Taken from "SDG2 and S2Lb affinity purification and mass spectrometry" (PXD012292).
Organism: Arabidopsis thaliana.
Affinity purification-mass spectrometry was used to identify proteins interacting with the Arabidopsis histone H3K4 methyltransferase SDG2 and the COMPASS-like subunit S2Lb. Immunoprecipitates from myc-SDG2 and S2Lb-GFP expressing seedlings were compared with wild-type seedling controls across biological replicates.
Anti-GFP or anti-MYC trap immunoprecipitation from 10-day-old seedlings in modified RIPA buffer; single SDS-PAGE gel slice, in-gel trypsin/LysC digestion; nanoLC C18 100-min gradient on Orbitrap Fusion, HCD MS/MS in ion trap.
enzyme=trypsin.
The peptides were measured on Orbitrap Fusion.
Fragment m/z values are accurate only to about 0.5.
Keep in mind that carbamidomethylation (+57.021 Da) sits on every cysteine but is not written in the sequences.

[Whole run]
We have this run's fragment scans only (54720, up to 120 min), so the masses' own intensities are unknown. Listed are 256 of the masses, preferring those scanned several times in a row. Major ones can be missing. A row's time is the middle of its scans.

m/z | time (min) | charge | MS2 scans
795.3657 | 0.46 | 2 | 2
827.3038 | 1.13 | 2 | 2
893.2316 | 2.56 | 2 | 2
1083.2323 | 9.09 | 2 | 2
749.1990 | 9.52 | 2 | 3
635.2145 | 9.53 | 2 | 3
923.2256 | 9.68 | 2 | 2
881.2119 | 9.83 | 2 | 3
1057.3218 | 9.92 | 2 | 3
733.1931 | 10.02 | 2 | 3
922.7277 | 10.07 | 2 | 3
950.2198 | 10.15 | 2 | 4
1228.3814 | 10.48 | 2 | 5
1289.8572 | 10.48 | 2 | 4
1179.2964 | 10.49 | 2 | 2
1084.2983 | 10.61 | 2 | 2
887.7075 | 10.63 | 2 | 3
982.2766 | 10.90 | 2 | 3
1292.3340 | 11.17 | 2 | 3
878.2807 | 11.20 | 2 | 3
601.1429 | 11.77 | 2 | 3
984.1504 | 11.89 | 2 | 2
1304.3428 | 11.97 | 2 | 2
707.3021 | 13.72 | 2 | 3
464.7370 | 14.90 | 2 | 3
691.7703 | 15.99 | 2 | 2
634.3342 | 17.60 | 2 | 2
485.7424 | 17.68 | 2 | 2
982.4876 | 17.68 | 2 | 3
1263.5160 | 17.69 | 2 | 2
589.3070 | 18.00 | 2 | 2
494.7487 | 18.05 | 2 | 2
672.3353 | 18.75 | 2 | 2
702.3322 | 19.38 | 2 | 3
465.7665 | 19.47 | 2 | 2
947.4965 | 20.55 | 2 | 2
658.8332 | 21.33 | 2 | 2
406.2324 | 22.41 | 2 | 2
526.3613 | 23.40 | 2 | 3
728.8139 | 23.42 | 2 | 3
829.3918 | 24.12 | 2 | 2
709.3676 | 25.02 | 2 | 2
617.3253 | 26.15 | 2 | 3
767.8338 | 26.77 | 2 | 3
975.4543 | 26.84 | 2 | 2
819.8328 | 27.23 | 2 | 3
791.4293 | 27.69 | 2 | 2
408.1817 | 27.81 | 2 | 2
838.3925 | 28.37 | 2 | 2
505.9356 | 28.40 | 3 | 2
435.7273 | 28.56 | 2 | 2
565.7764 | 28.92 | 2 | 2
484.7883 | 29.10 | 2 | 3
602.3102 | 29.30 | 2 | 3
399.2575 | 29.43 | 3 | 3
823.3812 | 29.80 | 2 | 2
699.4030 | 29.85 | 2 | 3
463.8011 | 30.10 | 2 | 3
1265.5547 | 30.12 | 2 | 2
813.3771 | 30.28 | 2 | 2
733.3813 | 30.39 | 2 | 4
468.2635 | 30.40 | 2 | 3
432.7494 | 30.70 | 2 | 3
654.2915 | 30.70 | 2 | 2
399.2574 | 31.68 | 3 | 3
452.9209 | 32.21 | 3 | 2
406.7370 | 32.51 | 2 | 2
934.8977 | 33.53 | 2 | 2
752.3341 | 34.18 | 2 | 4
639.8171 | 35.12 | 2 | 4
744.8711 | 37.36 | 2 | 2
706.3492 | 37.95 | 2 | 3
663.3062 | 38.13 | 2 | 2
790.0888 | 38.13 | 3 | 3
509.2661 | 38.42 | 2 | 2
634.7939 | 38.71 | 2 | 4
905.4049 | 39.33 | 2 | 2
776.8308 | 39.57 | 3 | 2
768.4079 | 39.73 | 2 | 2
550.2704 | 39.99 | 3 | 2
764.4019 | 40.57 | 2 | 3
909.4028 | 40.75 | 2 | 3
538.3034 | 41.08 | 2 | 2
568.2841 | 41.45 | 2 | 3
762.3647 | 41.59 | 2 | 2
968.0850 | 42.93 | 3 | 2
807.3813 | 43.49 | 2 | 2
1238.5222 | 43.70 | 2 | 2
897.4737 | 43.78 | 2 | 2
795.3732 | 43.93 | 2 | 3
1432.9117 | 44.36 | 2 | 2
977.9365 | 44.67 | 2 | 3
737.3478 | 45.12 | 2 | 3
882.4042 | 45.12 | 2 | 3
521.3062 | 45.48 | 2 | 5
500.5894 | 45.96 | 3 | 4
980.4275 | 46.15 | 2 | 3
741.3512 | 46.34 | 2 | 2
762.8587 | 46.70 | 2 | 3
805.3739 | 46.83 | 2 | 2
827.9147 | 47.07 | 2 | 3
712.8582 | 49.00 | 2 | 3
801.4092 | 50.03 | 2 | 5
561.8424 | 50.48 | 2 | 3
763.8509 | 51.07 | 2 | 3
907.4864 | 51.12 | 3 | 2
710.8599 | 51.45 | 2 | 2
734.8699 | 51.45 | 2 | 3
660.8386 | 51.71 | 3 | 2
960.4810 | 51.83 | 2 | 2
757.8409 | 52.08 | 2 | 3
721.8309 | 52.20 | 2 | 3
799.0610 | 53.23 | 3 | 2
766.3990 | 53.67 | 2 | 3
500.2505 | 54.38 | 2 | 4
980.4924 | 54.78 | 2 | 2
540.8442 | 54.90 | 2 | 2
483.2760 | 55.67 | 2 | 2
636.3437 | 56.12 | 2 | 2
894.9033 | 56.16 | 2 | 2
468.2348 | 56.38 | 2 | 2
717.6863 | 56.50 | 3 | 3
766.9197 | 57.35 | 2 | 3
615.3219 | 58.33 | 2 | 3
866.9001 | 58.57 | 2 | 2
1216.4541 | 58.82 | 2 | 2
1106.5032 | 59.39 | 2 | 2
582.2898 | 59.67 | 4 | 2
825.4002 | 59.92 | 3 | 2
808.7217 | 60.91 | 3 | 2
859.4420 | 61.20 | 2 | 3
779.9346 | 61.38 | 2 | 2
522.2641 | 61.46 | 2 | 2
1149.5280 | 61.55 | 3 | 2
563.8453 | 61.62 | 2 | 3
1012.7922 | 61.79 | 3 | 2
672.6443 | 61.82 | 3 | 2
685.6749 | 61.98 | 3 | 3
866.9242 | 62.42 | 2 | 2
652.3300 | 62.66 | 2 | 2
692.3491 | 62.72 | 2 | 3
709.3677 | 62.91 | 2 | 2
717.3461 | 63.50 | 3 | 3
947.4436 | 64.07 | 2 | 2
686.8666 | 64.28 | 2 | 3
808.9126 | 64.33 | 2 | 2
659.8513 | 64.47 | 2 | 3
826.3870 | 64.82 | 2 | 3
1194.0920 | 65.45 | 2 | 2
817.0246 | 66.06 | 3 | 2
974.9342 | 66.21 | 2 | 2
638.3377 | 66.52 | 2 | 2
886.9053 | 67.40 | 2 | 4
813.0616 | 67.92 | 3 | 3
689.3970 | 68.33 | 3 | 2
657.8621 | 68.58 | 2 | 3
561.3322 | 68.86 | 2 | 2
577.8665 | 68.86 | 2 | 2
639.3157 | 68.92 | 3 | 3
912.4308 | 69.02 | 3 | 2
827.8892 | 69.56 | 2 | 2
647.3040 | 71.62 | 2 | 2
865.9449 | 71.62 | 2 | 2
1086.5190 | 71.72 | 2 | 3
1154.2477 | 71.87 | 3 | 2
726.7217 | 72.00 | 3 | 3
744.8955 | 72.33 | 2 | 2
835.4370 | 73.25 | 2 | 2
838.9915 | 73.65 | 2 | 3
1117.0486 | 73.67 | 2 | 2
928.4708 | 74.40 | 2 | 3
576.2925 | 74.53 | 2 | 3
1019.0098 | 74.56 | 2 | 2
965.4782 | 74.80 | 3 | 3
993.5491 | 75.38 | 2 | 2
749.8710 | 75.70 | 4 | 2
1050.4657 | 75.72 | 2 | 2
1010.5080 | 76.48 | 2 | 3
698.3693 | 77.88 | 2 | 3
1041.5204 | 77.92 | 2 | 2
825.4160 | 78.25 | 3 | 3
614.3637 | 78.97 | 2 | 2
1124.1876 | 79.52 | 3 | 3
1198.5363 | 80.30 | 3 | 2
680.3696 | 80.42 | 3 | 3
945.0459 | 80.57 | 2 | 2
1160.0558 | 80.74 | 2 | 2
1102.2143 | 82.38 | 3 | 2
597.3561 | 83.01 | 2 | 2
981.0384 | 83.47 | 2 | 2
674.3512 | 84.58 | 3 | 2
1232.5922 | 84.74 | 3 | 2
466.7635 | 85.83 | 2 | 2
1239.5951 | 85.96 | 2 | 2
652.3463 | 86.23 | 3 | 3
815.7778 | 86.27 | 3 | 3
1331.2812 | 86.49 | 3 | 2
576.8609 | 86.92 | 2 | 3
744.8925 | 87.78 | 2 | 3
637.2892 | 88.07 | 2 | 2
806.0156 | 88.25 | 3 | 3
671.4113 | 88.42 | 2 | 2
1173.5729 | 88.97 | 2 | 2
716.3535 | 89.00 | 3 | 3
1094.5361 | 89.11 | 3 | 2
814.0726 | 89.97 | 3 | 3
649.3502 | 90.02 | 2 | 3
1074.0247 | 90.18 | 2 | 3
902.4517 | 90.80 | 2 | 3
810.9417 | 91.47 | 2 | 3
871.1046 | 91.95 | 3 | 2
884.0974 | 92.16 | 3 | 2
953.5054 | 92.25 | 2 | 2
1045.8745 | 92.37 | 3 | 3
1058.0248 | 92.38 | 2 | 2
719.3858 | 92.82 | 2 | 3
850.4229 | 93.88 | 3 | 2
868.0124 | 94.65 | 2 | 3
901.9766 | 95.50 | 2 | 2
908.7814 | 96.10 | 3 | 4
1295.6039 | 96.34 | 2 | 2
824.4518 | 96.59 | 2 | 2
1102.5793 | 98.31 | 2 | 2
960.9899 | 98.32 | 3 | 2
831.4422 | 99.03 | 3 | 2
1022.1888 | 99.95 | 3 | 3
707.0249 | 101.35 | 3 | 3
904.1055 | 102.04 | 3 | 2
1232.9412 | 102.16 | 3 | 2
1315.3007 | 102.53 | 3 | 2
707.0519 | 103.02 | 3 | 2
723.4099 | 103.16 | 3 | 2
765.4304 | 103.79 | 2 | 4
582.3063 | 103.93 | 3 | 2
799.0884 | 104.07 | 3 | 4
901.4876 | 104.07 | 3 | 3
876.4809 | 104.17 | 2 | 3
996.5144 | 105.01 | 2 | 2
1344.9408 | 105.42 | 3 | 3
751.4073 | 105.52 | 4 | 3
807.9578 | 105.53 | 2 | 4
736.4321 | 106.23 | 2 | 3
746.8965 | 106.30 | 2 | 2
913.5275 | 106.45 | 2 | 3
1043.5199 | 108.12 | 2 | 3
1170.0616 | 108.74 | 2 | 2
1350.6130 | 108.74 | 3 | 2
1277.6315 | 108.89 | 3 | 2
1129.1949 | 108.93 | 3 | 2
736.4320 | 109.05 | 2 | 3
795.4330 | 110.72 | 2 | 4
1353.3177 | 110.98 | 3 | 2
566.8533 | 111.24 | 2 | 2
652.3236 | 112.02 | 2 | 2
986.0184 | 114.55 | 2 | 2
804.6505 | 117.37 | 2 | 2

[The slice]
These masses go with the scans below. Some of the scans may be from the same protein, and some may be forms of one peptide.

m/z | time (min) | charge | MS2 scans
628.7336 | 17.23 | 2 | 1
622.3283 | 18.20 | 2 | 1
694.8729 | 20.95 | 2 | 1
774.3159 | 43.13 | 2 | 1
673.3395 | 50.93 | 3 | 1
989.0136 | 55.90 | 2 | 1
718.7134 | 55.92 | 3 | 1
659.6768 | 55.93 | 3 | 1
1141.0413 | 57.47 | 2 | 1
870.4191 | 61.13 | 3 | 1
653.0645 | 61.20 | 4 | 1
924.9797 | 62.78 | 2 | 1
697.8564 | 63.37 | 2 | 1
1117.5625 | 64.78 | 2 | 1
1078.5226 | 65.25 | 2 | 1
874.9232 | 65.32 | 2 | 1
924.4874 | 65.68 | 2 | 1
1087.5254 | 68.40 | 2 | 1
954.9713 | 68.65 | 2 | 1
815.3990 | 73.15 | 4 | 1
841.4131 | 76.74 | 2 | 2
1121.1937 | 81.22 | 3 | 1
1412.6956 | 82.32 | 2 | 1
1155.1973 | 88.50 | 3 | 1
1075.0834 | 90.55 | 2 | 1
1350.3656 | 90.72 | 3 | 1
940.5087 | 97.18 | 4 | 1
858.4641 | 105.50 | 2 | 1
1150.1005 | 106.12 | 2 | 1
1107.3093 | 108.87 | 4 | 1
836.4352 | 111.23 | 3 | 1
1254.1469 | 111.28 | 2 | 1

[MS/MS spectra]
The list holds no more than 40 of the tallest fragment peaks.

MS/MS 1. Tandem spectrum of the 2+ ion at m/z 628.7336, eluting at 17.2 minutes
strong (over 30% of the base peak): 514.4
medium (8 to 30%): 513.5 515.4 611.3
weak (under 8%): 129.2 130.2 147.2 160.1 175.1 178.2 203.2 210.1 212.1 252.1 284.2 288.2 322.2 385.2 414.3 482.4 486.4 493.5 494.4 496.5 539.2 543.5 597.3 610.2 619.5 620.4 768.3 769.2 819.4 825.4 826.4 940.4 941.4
First choice: SDNDGDNGCFR
Conf.: high
From: Serine carboxypeptidase-like 34 (SCPL34, Q0WPR4)
Peak labels: [(322.2, "y2"), (539.2, "y4"), (825.4, "y7"), (940.4, "y8"), (826.4, "y7+i"), (941.4, "y8+i")]

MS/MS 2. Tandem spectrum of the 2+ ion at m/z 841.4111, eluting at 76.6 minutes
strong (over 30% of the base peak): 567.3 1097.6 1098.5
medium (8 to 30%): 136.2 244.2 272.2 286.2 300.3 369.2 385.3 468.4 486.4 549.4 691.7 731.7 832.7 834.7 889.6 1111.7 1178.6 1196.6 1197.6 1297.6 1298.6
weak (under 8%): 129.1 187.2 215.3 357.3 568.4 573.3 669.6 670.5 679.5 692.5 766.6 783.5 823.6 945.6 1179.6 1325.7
First choice: none found

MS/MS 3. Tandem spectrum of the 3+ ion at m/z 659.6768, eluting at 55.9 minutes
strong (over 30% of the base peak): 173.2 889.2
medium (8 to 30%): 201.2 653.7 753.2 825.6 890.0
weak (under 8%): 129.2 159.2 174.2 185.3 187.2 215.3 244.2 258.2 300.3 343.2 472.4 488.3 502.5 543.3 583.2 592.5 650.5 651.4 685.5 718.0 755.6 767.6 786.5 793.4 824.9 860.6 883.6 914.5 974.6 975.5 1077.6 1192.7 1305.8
First choice: SLGADEVLDYKTPEGAALK
Conf.: very high
From: Chloroplast envelope quinone oxidoreductase homolog (CEQORH, Q9SV68)
Peak labels: [(685.5, "y7"), (343.2, "y7²⁺"), (786.5, "y8"), (914.5, "y9"), (1077.6, "y10"), (1192.7, "y11"), (1305.8, "y12"), (653.7, "y12²⁺"), (824.9, "y15²⁺"), (860.6, "y16²⁺"), (889.2, "y17²⁺"), (201.2, "b2"), (258.2, "b3"), (129.2, "y1-H2O"), (173.2, "a2")]

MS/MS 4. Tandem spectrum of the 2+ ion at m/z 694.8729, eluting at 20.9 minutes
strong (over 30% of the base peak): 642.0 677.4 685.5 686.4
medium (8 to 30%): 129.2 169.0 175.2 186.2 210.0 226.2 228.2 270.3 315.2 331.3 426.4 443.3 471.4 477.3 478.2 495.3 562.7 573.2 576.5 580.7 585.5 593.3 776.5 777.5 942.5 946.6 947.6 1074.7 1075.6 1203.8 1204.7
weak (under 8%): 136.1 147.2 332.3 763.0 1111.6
First choice: GQEGAGIVTVSKDK
Conf.: very high
From: Amidophosphoribosyltransferase 2, chloroplastic (ASE2, Q9STG9)
Peak labels: [(147.2, "y1"), (477.3, "y4"), (576.5, "y5"), (677.4, "y6"), (776.5, "y7"), (946.6, "y9"), (1074.7, "y11"), (1203.8, "y12"), (186.2, "b2"), (315.2, "b3"), (443.3, "b5"), (129.2, "y1-H2O"), (169.0, "b2-NH3"), (685.5, "parent-H2O²⁺"), (777.5, "y7+i"), (947.6, "y9+i"), (1075.6, "y11+i"), (1204.7, "y12+i")]

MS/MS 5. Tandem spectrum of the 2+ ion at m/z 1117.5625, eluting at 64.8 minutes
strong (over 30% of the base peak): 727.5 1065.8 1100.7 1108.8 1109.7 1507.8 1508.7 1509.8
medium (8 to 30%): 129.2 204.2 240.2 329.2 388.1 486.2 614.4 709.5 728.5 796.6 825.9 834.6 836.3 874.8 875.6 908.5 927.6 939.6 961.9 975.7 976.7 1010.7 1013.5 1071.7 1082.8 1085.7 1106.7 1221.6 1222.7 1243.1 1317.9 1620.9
First choice: TIAAEKLPDLNCTTIESAMR
Conf.: high
From: Large ribosomal subunit protein uL11c (RPL11, Q9MAP3)
Peak labels: [(908.5, "y8"), (1507.8, "y13"), (1620.9, "y14"), (1010.7, "y18²⁺"), (486.2, "b5"), (614.4, "b6"), (727.5, "b7"), (939.6, "b9"), (709.5, "b7-H2O"), (329.2, "a4"), (796.6, "a8"), (1108.8, "parent-H2O²⁺"), (728.5, "b7+i"), (1508.7, "y13+i")]

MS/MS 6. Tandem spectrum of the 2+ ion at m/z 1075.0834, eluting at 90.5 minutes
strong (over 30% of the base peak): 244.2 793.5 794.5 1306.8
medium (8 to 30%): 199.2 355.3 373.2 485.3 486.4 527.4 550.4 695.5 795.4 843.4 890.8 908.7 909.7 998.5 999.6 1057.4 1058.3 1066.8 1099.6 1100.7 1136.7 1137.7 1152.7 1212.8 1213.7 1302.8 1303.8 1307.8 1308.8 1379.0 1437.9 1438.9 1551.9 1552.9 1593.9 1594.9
First choice: IIAGTAANMGIDIDPPILEPK
Conf.: very high
From: Large ribosomal subunit protein uL11c (RPL11, Q9MAP3)
Peak labels: [(244.2, "y2"), (373.2, "y3"), (486.4, "y4"), (793.5, "y7"), (908.7, "y8"), (1136.7, "y10"), (1306.8, "y12"), (1437.9, "y13"), (1551.9, "y14"), (355.3, "b4"), (527.4, "b6"), (843.4, "b9"), (695.5, "b8-NH3"), (199.2, "a2"), (794.5, "y7+i"), (909.7, "y8+i"), (1137.7, "y10+i"), (1307.8, "y12+i"), (1438.9, "y13+i"), (1552.9, "y14+i")]

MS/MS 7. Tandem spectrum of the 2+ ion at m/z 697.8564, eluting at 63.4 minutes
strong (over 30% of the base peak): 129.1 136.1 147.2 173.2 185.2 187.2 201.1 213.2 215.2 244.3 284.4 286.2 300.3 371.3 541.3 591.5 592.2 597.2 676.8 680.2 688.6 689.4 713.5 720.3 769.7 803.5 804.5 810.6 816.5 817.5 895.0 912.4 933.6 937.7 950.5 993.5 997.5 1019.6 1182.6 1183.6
First choice: SINEFPDPIAYK as its M+1 isotope
Conf.: high
From: Histone-lysine N-methyltransferase SUVR5 (SUVR5, O64827)
Peak labels: [(147.2, "y1"), (591.5, "y5"), (803.5, "y7"), (950.5, "y8"), (201.1, "b2"), (129.1, "y1-H2O"), (173.2, "a2"), (688.6, "parent-H2O²⁺"), (136.1, "Y immonium")]

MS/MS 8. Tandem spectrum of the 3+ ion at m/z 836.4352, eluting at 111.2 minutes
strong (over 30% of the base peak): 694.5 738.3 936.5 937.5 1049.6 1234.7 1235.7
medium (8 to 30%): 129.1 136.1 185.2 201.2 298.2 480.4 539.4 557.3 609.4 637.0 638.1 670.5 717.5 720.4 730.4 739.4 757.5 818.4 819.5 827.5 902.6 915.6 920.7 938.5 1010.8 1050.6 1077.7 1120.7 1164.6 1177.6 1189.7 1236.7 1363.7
First choice: LAISTALSSAASAEGGAIVVEEFGEK
Conf.: very high
From: Large ribosomal subunit protein uL4c (RPL4, O50061)
Peak labels: [(480.4, "y4"), (609.4, "y5"), (738.3, "y6"), (936.5, "y8"), (1049.6, "y9"), (1120.7, "y10"), (1177.6, "y11"), (1234.7, "y12"), (1363.7, "y13"), (185.2, "b2"), (298.2, "b3"), (557.3, "b6"), (670.5, "b7"), (757.5, "b8"), (915.6, "b10"), (694.5, "b16²⁺"), (129.1, "y1-H2O"), (720.4, "y6-H2O"), (539.4, "b6-H2O"), (739.4, "y6+i"), (937.5, "y8+i"), (1050.6, "y9+i"), (1235.7, "y12+i")]

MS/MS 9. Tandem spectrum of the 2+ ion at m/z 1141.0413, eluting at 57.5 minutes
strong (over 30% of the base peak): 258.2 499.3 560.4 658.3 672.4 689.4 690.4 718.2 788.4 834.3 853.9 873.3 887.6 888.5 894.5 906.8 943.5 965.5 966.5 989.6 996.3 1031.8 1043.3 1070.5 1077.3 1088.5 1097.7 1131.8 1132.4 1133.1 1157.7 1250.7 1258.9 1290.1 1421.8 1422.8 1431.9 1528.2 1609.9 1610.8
First choice: VSEQEVGMYQNEVVESQGIR
Conf.: high
From: indole-3-glycerol-phosphate synthase (AT9943_LOCUS21613, A0A7G2FGM4)
Peak labels: [(560.4, "y5"), (689.4, "y6"), (788.4, "y7"), (887.6, "y8"), (1421.8, "y12"), (1609.9, "y14"), (672.4, "b6"), (1132.4, "parent-H2O²⁺"), (1422.8, "y12+i"), (1610.8, "y14+i")]

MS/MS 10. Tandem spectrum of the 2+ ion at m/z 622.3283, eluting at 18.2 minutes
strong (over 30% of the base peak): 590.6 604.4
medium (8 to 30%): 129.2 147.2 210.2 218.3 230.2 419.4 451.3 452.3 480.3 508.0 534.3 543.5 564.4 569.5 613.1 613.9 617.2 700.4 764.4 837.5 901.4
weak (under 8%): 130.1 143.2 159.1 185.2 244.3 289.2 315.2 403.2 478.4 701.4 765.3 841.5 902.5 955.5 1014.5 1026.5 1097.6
First choice: SAALHM(+15.99)TINAAK
Conf.: very high
From: T-complex protein 1 subunit zeta 2 (CCT6B, Q8L7N0) (or a close relative)
Peak labels: [(147.2, "y1"), (218.3, "y2"), (289.2, "y3"), (403.2, "y4"), (764.4, "y7"), (901.4, "y8"), (451.3, "y8²⁺"), (1014.5, "y9"), (508.0, "y9²⁺"), (543.5, "y10²⁺"), (159.1, "b2"), (230.2, "b3"), (480.3, "b5"), (841.5, "b8"), (955.5, "b9"), (478.4, "b9²⁺"), (1026.5, "b10"), (1097.6, "b11"), (129.2, "y1-H2O"), (534.3, "y10-H2O²⁺"), (315.2, "a4"), (613.1, "parent-H2O²⁺"), (765.3, "y7+i"), (902.5, "y8+i")]

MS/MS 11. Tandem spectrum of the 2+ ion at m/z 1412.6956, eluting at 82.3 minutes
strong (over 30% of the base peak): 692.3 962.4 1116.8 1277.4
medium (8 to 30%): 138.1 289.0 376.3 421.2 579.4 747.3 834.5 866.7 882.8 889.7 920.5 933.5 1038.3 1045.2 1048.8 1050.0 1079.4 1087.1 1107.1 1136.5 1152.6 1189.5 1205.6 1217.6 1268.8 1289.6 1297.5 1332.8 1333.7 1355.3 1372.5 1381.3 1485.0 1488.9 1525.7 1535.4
First choice: IASPPIIASCYYGVDTPSSNELISNR
Conf.: high
From: Amidophosphoribosyltransferase 2, chloroplastic (ASE2, Q9STG9)
Peak labels: [(289.0, "y2"), (376.3, "y3"), (1116.8, "y10"), (1217.6, "y11"), (1332.8, "y12"), (1488.9, "y14"), (1277.4, "y23²⁺"), (579.4, "b6"), (692.3, "b7"), (1333.7, "y12+i")]

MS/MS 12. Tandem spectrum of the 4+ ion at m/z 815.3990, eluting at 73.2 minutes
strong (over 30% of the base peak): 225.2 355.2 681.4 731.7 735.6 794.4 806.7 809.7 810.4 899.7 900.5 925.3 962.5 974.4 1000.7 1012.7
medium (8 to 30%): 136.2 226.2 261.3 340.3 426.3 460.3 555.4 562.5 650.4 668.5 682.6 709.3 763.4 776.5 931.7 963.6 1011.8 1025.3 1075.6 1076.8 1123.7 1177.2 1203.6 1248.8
First choice: SHDFYIAGESYAGHYVPQLSELIYKENK
Conf.: high
From: Serine carboxypeptidase-like 34 (SCPL34, Q0WPR4)
Peak labels: [(261.3, "y2"), (681.4, "y5"), (794.4, "y6"), (1123.7, "y9"), (562.5, "y9²⁺"), (731.7, "y12²⁺"), (1248.8, "y22²⁺"), (225.2, "b2"), (340.3, "b3"), (650.4, "b5"), (763.4, "b6"), (899.7, "b16²⁺"), (776.5, "y6-H2O"), (136.2, "Y immonium"), (682.6, "y5+i")]

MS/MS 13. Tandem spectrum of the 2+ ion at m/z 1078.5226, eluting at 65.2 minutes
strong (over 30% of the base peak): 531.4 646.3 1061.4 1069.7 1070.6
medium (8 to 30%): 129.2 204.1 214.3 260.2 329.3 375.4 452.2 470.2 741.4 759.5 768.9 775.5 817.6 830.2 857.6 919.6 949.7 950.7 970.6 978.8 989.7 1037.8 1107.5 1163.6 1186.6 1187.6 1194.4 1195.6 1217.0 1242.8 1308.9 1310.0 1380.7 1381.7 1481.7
First choice: QLSSASTTGESNFSIDGVDIK
Conf.: very high
From: Replication protein A 32 kDa subunit B (RPA2B, Q8LFJ8)
Peak labels: [(260.2, "y2"), (375.4, "y3"), (531.4, "y5"), (646.3, "y6"), (759.5, "y7"), (1107.5, "y10"), (1380.7, "y13"), (1481.7, "y14"), (329.3, "b3"), (1163.6, "b12"), (129.2, "y1-H2O"), (470.2, "b5-NH3"), (214.3, "a2"), (741.4, "y14²⁺ or y7-H2O"), (1069.7, "parent-H2O²⁺")]

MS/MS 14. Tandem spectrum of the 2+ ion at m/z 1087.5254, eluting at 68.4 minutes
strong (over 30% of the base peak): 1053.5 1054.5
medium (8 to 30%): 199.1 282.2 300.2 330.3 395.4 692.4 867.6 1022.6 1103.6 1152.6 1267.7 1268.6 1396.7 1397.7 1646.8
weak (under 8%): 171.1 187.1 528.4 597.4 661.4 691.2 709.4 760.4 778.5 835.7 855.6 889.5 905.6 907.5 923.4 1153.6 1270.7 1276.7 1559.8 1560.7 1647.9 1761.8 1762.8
First choice: VVTIDSYEDVPTYSEESLK
Conf.: very high
From: Cysteine proteinase RD21A (RD21A, P43297)
Peak labels: [(692.4, "y6"), (1053.5, "y9"), (1152.6, "y10"), (1267.7, "y11"), (1396.7, "y12"), (1559.8, "y13"), (1646.8, "y14"), (1761.8, "y15"), (199.1, "b2"), (300.2, "b3"), (528.4, "b5"), (778.5, "b7"), (907.5, "b8"), (1022.6, "b9"), (330.3, "y3-NH3"), (282.2, "b3-H2O"), (395.4, "b4-H2O"), (597.4, "b6-H2O"), (760.4, "b7-H2O"), (889.5, "b8-H2O"), (1103.6, "b10-H2O"), (171.1, "a2"), (1054.5, "y9+i"), (1153.6, "y10+i"), (1268.6, "y11+i"), (1397.7, "y12+i"), (1560.7, "y13+i"), (1647.9, "y14+i"), (1762.8, "y15+i")]

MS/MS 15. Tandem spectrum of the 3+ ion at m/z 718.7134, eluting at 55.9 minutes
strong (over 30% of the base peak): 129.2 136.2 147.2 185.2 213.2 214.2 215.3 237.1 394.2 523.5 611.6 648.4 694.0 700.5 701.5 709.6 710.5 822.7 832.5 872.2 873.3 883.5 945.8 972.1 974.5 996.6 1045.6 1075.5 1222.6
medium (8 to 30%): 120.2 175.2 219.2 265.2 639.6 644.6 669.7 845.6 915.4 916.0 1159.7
First choice: YTFVEQVKNPNSCTILIK
Conf.: high
From: T-complex protein 1 subunit zeta 2 (CCT6B, Q8L7N0)
Peak labels: [(147.2, "y1"), (1045.6, "y9"), (523.5, "y9²⁺"), (1159.7, "y10"), (644.6, "y11²⁺"), (694.0, "y12²⁺"), (822.7, "y14²⁺"), (872.2, "y15²⁺"), (945.8, "y16²⁺"), (265.2, "b2"), (129.2, "y1-H2O"), (237.1, "a2"), (120.2, "F immonium"), (136.2, "Y immonium")]

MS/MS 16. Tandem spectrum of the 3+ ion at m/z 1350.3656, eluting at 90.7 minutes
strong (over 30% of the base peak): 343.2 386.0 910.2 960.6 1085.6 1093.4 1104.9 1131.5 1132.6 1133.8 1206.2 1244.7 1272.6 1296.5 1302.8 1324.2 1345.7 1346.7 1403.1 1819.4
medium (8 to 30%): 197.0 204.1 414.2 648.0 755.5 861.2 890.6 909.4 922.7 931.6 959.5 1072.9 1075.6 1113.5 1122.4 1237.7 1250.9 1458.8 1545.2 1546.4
First choice: VSNIAYNVVN(+0.98)GICTPVKDQSAPVYITIGDGGNIEGLATK
Conf.: low
Also possible: VSNIAYNVVNGICTPVKDQSAPVYITIGDGGNIEGLATK as its M+1 isotope (low)
Deamidation and a 13C precursor both add about 1 Da.
From: Purple acid phosphatase 10 (PAP10, Q9SIV9)
Peak labels (top candidate): [(959.5, "y10"), (1131.5, "y12"), (1244.7, "y13"), (1345.7, "y14"), (1458.8, "y15"), (861.2, "y17²⁺"), (909.4, "y18²⁺"), (1272.6, "y25²⁺"), (1545.2, "y30²⁺"), (414.2, "b4"), (960.6, "b9"), (1075.6, "b10"), (1296.5, "b24²⁺"), (1113.5, "y12-H2O"), (1403.1, "b26²⁺ or y27²⁺"), (1346.7, "y14+i")]

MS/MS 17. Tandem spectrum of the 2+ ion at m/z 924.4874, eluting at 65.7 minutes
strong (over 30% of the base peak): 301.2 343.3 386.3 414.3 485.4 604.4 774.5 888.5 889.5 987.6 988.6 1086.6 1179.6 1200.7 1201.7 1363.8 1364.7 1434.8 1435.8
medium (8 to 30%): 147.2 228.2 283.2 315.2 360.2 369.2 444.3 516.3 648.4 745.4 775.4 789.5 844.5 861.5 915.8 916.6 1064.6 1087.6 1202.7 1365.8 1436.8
First choice: VSNIAYNVVNGICTPVK
Conf.: very high
From: Purple acid phosphatase 10 (PAP10, Q9SIV9)
Peak labels: [(147.2, "y1"), (343.3, "y3"), (444.3, "y4"), (604.4, "y5"), (774.5, "y7"), (888.5, "y8"), (987.6, "y9"), (1086.6, "y10"), (1200.7, "y11"), (1363.8, "y12"), (1434.8, "y13"), (301.2, "b3"), (414.3, "b4"), (485.4, "b5"), (648.4, "b6"), (861.5, "b8"), (228.2, "y2-H2O"), (283.2, "b3-H2O"), (745.4, "b7-NH3"), (844.5, "b8-NH3"), (386.3, "a4"), (915.8, "parent-H2O²⁺"), (775.4, "y7+i"), (889.5, "y8+i"), (988.6, "y9+i"), (1087.6, "y10+i"), (1201.7, "y11+i"), (1364.7, "y12+i"), (1435.8, "y13+i")]

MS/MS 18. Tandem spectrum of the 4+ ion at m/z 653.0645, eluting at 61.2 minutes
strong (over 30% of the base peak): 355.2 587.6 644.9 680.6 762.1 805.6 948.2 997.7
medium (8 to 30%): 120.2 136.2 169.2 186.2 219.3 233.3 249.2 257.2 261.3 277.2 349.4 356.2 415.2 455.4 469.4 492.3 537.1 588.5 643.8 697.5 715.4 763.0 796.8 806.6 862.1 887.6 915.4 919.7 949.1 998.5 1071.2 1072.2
First choice: GQAVLFVGDISYADTYPDHDNRR
Conf.: very high
From: Purple acid phosphatase 10 (PAP10, Q9SIV9)
Peak labels: [(697.5, "y5"), (349.4, "y5²⁺"), (455.4, "y7²⁺"), (587.6, "y9²⁺"), (644.9, "y10²⁺"), (680.6, "y11²⁺"), (762.1, "y12²⁺"), (805.6, "y13²⁺"), (862.1, "y14²⁺"), (919.7, "y15²⁺"), (948.2, "y16²⁺"), (997.7, "y17²⁺"), (1071.2, "y18²⁺"), (186.2, "b2"), (257.2, "b3"), (469.4, "b5"), (715.4, "b7"), (887.6, "b9"), (169.2, "b2-NH3"), (120.2, "F immonium"), (136.2, "Y immonium")]

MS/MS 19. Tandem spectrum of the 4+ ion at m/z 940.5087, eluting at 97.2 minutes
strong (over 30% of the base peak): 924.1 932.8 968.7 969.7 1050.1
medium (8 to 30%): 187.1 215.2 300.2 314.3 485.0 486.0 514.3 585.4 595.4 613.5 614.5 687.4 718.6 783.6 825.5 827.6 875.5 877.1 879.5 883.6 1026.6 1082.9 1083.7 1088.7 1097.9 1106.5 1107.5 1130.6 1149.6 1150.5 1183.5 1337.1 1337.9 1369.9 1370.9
First choice: TLVEAVAENCPNAFIHIISNPVNSTVPIAAEVLKK
Conf.: high
From: Malate dehydrogenase, chloroplastic (At3g47520, Q9SN86)
Peak labels: [(687.4, "y6"), (968.7, "y9"), (485.0, "y9²⁺"), (1369.9, "y13"), (783.6, "y15²⁺"), (1337.1, "y25²⁺"), (1082.9, "y30³⁺"), (1106.5, "y31³⁺"), (1149.6, "y32³⁺"), (215.2, "b2"), (314.3, "b3"), (514.3, "b5"), (613.5, "b6"), (1097.9, "b20²⁺"), (595.4, "b6-H2O"), (1088.7, "b20-H2O²⁺"), (1337.9, "b25-H2O²⁺"), (187.1, "a2"), (585.4, "a6 or y11²⁺"), (614.5, "b6+i"), (969.7, "y9+i")]

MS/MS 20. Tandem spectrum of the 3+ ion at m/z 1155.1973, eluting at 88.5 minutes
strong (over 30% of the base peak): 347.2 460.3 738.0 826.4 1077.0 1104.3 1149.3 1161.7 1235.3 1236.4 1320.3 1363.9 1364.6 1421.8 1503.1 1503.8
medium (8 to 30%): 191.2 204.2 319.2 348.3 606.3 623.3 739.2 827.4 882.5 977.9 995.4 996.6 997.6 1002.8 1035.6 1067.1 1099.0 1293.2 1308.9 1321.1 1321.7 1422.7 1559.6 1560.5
First choice: AFQLYDSGIFDGSCGTQLDHGVVAVGYGTEN(+0.98)GK
Conf.: high
From: Cysteine proteinase RD21A (RD21A, P43297)
Peak labels: [(204.2, "y2"), (319.2, "y3"), (606.3, "y6"), (826.4, "y8"), (996.6, "y10"), (1503.8, "y15"), (1104.3, "y22²⁺"), (1161.7, "y23²⁺"), (1235.3, "y24²⁺"), (1320.3, "y26²⁺"), (1363.9, "y27²⁺"), (1503.1, "y29²⁺"), (1559.6, "y30²⁺"), (347.2, "b3"), (460.3, "b4"), (623.3, "b5"), (882.5, "b8"), (995.4, "b9"), (191.2, "a2"), (1149.3, "parent-H2O³⁺"), (827.4, "y8+i"), (997.6, "y10+i")]

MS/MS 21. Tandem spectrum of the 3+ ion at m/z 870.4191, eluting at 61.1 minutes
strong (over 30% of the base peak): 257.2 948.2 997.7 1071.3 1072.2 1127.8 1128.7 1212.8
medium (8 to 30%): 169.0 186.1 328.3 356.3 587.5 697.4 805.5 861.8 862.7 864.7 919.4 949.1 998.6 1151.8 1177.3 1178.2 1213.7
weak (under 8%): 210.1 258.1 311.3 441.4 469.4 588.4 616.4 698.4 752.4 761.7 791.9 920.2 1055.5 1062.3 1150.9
The same neutral mass as scan 18, at another charge and at about the same time. Shared peaks include scan 18's y9²⁺, y12²⁺, y13²⁺, y14²⁺, y15²⁺, y16²⁺, y17²⁺ and y18²⁺.
First choice: GQAVLFVGDISYADTYPDHDNRR
Conf.: very high
From: Purple acid phosphatase 10 (PAP10, Q9SIV9)
Peak labels: [(697.4, "y5"), (587.5, "y9²⁺"), (761.7, "y12²⁺"), (805.5, "y13²⁺"), (861.8, "y14²⁺"), (919.4, "y15²⁺"), (948.2, "y16²⁺"), (997.7, "y17²⁺"), (1071.3, "y18²⁺"), (1127.8, "y19²⁺"), (1177.3, "y20²⁺"), (1212.8, "y21²⁺"), (186.1, "b2"), (257.2, "b3"), (356.3, "b4"), (469.4, "b5"), (616.4, "b6"), (1055.5, "y8-NH3"), (169.0, "b2-NH3"), (328.3, "a4"), (441.4, "a5"), (864.7, "parent-H2O³⁺")]

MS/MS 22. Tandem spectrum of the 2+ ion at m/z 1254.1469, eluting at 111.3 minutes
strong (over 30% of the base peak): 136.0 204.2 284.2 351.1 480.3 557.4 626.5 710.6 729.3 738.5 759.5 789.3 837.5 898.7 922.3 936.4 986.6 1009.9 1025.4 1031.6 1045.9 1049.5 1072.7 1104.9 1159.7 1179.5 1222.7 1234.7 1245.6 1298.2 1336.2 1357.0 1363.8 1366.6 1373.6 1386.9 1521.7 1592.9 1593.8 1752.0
The same neutral mass as scan 8, in a different charge state and at about the same time. Shared peaks include that scan's b6, y4, y6, y8, y9, y12 and y13.
First choice: LAISTALSSAASAEGGAIVVEEFGEK
Conf.: high
From: Large ribosomal subunit protein uL4c (RPL4, O50061)
Peak labels: [(480.3, "y4"), (738.5, "y6"), (837.5, "y7"), (936.4, "y8"), (1049.5, "y9"), (1234.7, "y12"), (1363.8, "y13"), (1521.7, "y15"), (1592.9, "y16"), (557.4, "b6"), (986.6, "b11"), (1752.0, "b20-H2O"), (1245.6, "parent-H2O²⁺"), (1593.8, "y16+i")]

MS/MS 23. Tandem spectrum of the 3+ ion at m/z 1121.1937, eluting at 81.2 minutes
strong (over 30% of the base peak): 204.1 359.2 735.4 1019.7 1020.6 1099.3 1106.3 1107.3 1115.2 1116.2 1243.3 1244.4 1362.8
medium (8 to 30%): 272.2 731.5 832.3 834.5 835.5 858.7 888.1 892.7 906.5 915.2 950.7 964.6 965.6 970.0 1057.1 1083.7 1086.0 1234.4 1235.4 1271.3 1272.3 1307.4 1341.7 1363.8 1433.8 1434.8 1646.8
First choice: no confident match

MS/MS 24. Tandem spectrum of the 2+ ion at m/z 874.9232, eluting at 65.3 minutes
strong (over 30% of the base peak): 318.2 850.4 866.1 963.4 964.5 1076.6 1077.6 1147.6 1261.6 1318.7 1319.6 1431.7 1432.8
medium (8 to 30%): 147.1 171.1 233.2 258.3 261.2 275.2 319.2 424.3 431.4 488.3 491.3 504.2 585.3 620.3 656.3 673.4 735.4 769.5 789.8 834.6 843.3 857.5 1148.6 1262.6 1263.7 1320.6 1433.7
First choice: GLM(+15.99)IGNALLDDETDQK
Conf.: very high
From: Serine carboxypeptidase-like 34 (SCPL34, Q0WPR4)
Peak labels: [(147.1, "y1"), (275.2, "y2"), (491.3, "y4"), (620.3, "y5"), (735.4, "y6"), (850.4, "y7"), (963.4, "y8"), (1076.6, "y9"), (1147.6, "y10"), (1261.6, "y11"), (1318.7, "y12"), (1431.7, "y13"), (789.8, "y14²⁺"), (171.1, "b2"), (318.2, "b3"), (431.4, "b4"), (488.3, "b5"), (673.4, "b7"), (258.3, "y2-NH3"), (585.3, "b6-NH3"), (656.3, "b7-NH3"), (769.5, "b8-NH3"), (866.1, "parent-H2O²⁺"), (964.5, "y8+i"), (1077.6, "y9+i"), (1148.6, "y10+i"), (1262.6, "y11+i"), (1319.6, "y12+i"), (1432.8, "y13+i")]

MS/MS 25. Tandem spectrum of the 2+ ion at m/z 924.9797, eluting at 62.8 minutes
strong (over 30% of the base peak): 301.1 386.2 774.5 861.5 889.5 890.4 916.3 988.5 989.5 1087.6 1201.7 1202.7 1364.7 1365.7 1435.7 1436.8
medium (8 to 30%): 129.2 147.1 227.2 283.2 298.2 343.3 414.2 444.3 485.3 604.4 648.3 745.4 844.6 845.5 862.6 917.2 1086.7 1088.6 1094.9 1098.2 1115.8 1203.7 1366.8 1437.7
Compared with scan 17, this peptide measures about 0.98 Da heavier. Recurring here: that scan's b5, b6, b8, y1, y3, y4, y5 and y7.
First choice: VSNIAYNVVN(+0.98)GICTPVK
Conf.: very high
From: Purple acid phosphatase 10 (PAP10, Q9SIV9)
Peak labels: [(147.1, "y1"), (343.3, "y3"), (444.3, "y4"), (604.4, "y5"), (774.5, "y7"), (889.5, "y8"), (988.5, "y9"), (1087.6, "y10"), (1201.7, "y11"), (1364.7, "y12"), (1435.7, "y13"), (301.1, "b3"), (414.2, "b4"), (485.3, "b5"), (648.3, "b6"), (861.5, "b8"), (129.2, "y1-H2O"), (283.2, "b3-H2O"), (745.4, "b7-NH3"), (844.6, "b8-NH3"), (916.3, "parent-H2O²⁺"), (890.4, "y8+i"), (989.5, "y9+i"), (1088.6, "y10+i"), (1365.7, "y12+i"), (1436.8, "y13+i")]

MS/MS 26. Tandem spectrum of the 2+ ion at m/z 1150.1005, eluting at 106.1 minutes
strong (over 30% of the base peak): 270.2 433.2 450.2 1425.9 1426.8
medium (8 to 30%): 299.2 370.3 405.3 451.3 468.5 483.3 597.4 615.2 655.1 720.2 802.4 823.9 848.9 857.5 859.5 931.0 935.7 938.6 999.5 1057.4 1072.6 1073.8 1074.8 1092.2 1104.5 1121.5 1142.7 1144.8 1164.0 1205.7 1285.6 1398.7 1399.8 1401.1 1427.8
First choice: LNAAICCAPALALGTWGLLEGK
Conf.: high
From: Protein DJ-1 homolog A (DJ1A, Q9FPF0)
Peak labels: [(802.4, "y7"), (1144.8, "y11"), (1425.9, "y14"), (299.2, "b3"), (370.3, "b4"), (483.3, "b5"), (857.5, "b8-NH3"), (1426.8, "y14+i")]

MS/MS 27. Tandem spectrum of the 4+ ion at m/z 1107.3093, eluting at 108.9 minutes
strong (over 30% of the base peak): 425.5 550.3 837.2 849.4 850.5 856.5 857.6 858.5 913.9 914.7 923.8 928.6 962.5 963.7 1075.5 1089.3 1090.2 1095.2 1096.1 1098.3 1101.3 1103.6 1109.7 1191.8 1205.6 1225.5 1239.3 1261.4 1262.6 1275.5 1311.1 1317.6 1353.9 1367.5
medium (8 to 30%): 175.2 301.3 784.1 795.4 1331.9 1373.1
First choice: IPVLLHADKPVSESNIIVEYIDDTWSSSGPSILPSDPYDR as its M+1 isotope
Conf.: high
From: Glutathione S-transferase U17 (GSTU17, Q9FUS8)
Peak labels: [(175.2, "y1"), (550.3, "y4"), (849.4, "y7"), (425.5, "y7²⁺"), (962.5, "y8"), (1075.5, "y9"), (1373.1, "y37³⁺"), (857.6, "b16²⁺"), (1109.7, "b20²⁺"), (1331.9, "b24²⁺"), (1225.5, "b34³⁺"), (850.5, "y7+i"), (963.7, "y8+i")]

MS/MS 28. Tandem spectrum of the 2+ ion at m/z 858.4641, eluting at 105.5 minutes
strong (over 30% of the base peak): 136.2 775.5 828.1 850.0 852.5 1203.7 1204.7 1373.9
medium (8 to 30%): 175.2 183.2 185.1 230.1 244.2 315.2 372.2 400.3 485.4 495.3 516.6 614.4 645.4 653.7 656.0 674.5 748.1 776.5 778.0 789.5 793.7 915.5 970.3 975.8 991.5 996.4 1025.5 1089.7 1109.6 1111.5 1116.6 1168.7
First choice: N(+0.98)GGLGLSDIITQIQASK
Conf.: very high
From: CLIP-associated protein (CLASP, Q8RWY6)
Peak labels: [(674.5, "y6"), (775.5, "y7"), (1116.6, "y10"), (1203.7, "y11"), (1373.9, "y13"), (230.1, "b3"), (400.3, "b5"), (495.3, "b6-H2O"), (1025.5, "b11-NH3"), (315.2, "a4"), (372.2, "a5"), (485.4, "a6")]

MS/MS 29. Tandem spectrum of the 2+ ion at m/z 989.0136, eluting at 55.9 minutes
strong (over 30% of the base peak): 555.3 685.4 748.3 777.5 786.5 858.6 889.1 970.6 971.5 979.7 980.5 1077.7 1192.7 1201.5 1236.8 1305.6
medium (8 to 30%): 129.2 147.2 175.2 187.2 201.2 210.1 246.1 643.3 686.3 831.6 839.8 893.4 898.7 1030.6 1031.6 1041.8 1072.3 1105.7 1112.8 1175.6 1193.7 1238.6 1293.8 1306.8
Same neutral mass as scan 3, in a different charge state and at about the same time. Recurring here: that scan's b2, y7, y8, y10, y11, y12 and y17²⁺.
First choice: SLGADEVLDYKTPEGAALK
Conf.: high
From: Chloroplast envelope quinone oxidoreductase homolog (CEQORH, Q9SV68)
Peak labels: [(147.2, "y1"), (685.4, "y7"), (786.5, "y8"), (1077.7, "y10"), (1192.7, "y11"), (1305.6, "y12"), (889.1, "y17²⁺"), (201.2, "b2"), (129.2, "y1-H2O"), (1175.6, "y11-NH3"), (555.3, "b6-H2O"), (979.7, "parent-H2O²⁺"), (686.3, "y7+i"), (1193.7, "y11+i"), (1306.8, "y12+i")]

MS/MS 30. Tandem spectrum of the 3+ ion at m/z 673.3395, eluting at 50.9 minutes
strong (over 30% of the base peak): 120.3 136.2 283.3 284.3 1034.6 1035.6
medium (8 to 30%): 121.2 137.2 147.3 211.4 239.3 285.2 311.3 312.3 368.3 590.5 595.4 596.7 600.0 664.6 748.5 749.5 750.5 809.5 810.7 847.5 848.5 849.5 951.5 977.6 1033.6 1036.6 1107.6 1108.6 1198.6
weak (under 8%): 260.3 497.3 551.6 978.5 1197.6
First choice: not identified

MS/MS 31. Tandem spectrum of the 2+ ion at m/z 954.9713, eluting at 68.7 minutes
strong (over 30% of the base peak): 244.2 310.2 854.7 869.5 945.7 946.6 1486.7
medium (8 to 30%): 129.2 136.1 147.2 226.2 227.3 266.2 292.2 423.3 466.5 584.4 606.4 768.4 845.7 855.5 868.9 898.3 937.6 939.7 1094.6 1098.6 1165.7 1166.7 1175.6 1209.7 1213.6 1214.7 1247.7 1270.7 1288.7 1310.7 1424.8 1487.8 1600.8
First choice: ATHICLDCGFIYTLPK
Conf.: very high
From: Rubredoxin family protein (AN1_LOCUS22495, A0A5S9Y595)
Peak labels: [(147.2, "y1"), (244.2, "y2"), (1098.6, "y9"), (1213.6, "y10"), (1486.7, "y12"), (868.9, "y14²⁺"), (310.2, "b3"), (423.3, "b4"), (1175.6, "b10"), (1288.7, "b11"), (129.2, "y1-H2O"), (226.2, "y2-H2O"), (292.2, "b3-H2O"), (1270.7, "b11-H2O"), (945.7, "parent-H2O²⁺"), (136.1, "Y immonium"), (1214.7, "y10+i"), (1487.8, "y12+i")]

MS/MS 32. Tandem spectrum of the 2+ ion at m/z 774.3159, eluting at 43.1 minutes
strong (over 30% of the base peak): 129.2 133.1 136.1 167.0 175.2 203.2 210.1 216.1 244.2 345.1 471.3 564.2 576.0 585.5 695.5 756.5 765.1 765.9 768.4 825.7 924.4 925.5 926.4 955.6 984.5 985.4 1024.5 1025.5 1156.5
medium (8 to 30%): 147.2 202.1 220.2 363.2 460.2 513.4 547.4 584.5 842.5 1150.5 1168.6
First choice: FWHPVDDSPSCNS
Conf.: high
From: Purple acid phosphatase 10 (PAP10, Q9SIV9)
Peak labels: [(220.2, "y2"), (564.2, "y5"), (471.3, "b3"), (984.5, "b8"), (1168.6, "b10"), (202.1, "y2-H2O"), (363.2, "y3-NH3"), (547.4, "y5-NH3"), (1150.5, "b10-H2O"), (765.1, "parent-H2O²⁺"), (985.4, "b8+i")]

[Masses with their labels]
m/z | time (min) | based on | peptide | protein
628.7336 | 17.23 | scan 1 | SDNDGDNGCFR | SCPL34
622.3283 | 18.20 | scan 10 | SAALHM(+15.99)TINAAK | CCT6B (or a close relative)
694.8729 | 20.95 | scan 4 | GQEGAGIVTVSKDK | ASE2
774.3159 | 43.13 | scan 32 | FWHPVDDSPSCNS | PAP10
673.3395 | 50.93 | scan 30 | unknown | -
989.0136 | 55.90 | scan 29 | SLGADEVLDYKTPEGAALK | CEQORH
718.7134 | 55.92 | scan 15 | YTFVEQVKNPNSCTILIK | CCT6B
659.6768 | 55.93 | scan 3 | SLGADEVLDYKTPEGAALK | CEQORH
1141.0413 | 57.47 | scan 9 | VSEQEVGMYQNEVVESQGIR | indole-3-glycerol-phosphate synthase (A0A7G2FGM4)
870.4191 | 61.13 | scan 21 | GQAVLFVGDISYADTYPDHDNRR | PAP10
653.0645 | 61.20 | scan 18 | GQAVLFVGDISYADTYPDHDNRR | PAP10
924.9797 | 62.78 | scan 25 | VSNIAYNVVN(+0.98)GICTPVK | PAP10
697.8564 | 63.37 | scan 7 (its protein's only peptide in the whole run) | SINEFPDPIAYK as its M+1 isotope | SUVR5 (rests on one peptide)
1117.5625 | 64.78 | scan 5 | TIAAEKLPDLNCTTIESAMR | RPL11
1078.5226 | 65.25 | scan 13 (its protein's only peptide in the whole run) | QLSSASTTGESNFSIDGVDIK | RPA2B (rests on one peptide)
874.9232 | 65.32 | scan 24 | GLM(+15.99)IGNALLDDETDQK | SCPL34
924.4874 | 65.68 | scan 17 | VSNIAYNVVNGICTPVK | PAP10
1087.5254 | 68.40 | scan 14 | VVTIDSYEDVPTYSEESLK | RD21A
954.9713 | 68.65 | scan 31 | ATHICLDCGFIYTLPK | Rubredoxin family protein (A0A5S9Y595)
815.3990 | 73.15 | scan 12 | SHDFYIAGESYAGHYVPQLSELIYKENK | SCPL34
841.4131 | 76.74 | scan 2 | unknown | -
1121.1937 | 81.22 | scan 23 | unknown | -
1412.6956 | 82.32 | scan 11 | IASPPIIASCYYGVDTPSSNELISNR | ASE2
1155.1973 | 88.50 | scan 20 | AFQLYDSGIFDGSCGTQLDHGVVAVGYGTEN(+0.98)GK | RD21A
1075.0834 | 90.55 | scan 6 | IIAGTAANMGIDIDPPILEPK | RPL11
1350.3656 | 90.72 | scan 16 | VSNIAYNVVN(+0.98)GICTPVKDQSAPVYITIGDGGNIEGLATK (uncertain) | PAP10
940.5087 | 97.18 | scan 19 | TLVEAVAENCPNAFIHIISNPVNSTVPIAAEVLKK | At3g47520
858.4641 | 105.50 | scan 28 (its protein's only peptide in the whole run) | N(+0.98)GGLGLSDIITQIQASK | CLASP (rests on one peptide)
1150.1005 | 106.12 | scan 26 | LNAAICCAPALALGTWGLLEGK | DJ1A
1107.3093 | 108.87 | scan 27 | IPVLLHADKPVSESNIIVEYIDDTWSSSGPSILPSDPYDR as its M+1 isotope | GSTU17
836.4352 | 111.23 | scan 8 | LAISTALSSAASAEGGAIVVEEFGEK | RPL4
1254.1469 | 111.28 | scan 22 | LAISTALSSAASAEGGAIVVEEFGEK | RPL4

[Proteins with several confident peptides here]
- Scans 1, 12 and 24: 3 peptides of Serine carboxypeptidase-like 34 (SCPL34, Q0WPR4). These scans cover residues 30-40, 191-218 and 230-245 of its 499 residues.
- Scans 4 and 11: 2 peptides of Amidophosphoribosyltransferase 2, chloroplastic (ASE2, Q9STG9). These scans cover residues 113-126 and 460-485 of its 561 residues.
- Scans 5 and 6: 2 peptides of Large ribosomal subunit protein uL11c (RPL11, Q9MAP3). These scans cover residues 176-216 of its 222 residues.
- Scans 10 and 15: 2 peptides of T-complex protein 1 subunit zeta 2 (CCT6B, Q8L7N0). These scans cover residues 16-27 and 362-379 of its 535 residues. 1 of the peptides could also come from a close relative.
- Scans 14 and 20: 2 peptides of Cysteine proteinase RD21A (RD21A, P43297). These scans cover residues 242-260 and 278-310 of its 462 residues.
- Scans 16, 17, 18, 21, 25 and 32: 4 peptides of Purple acid phosphatase 10 (PAP10, Q9SIV9). These scans cover residues 188-210, 365-403 and 456-468 of its 468 residues.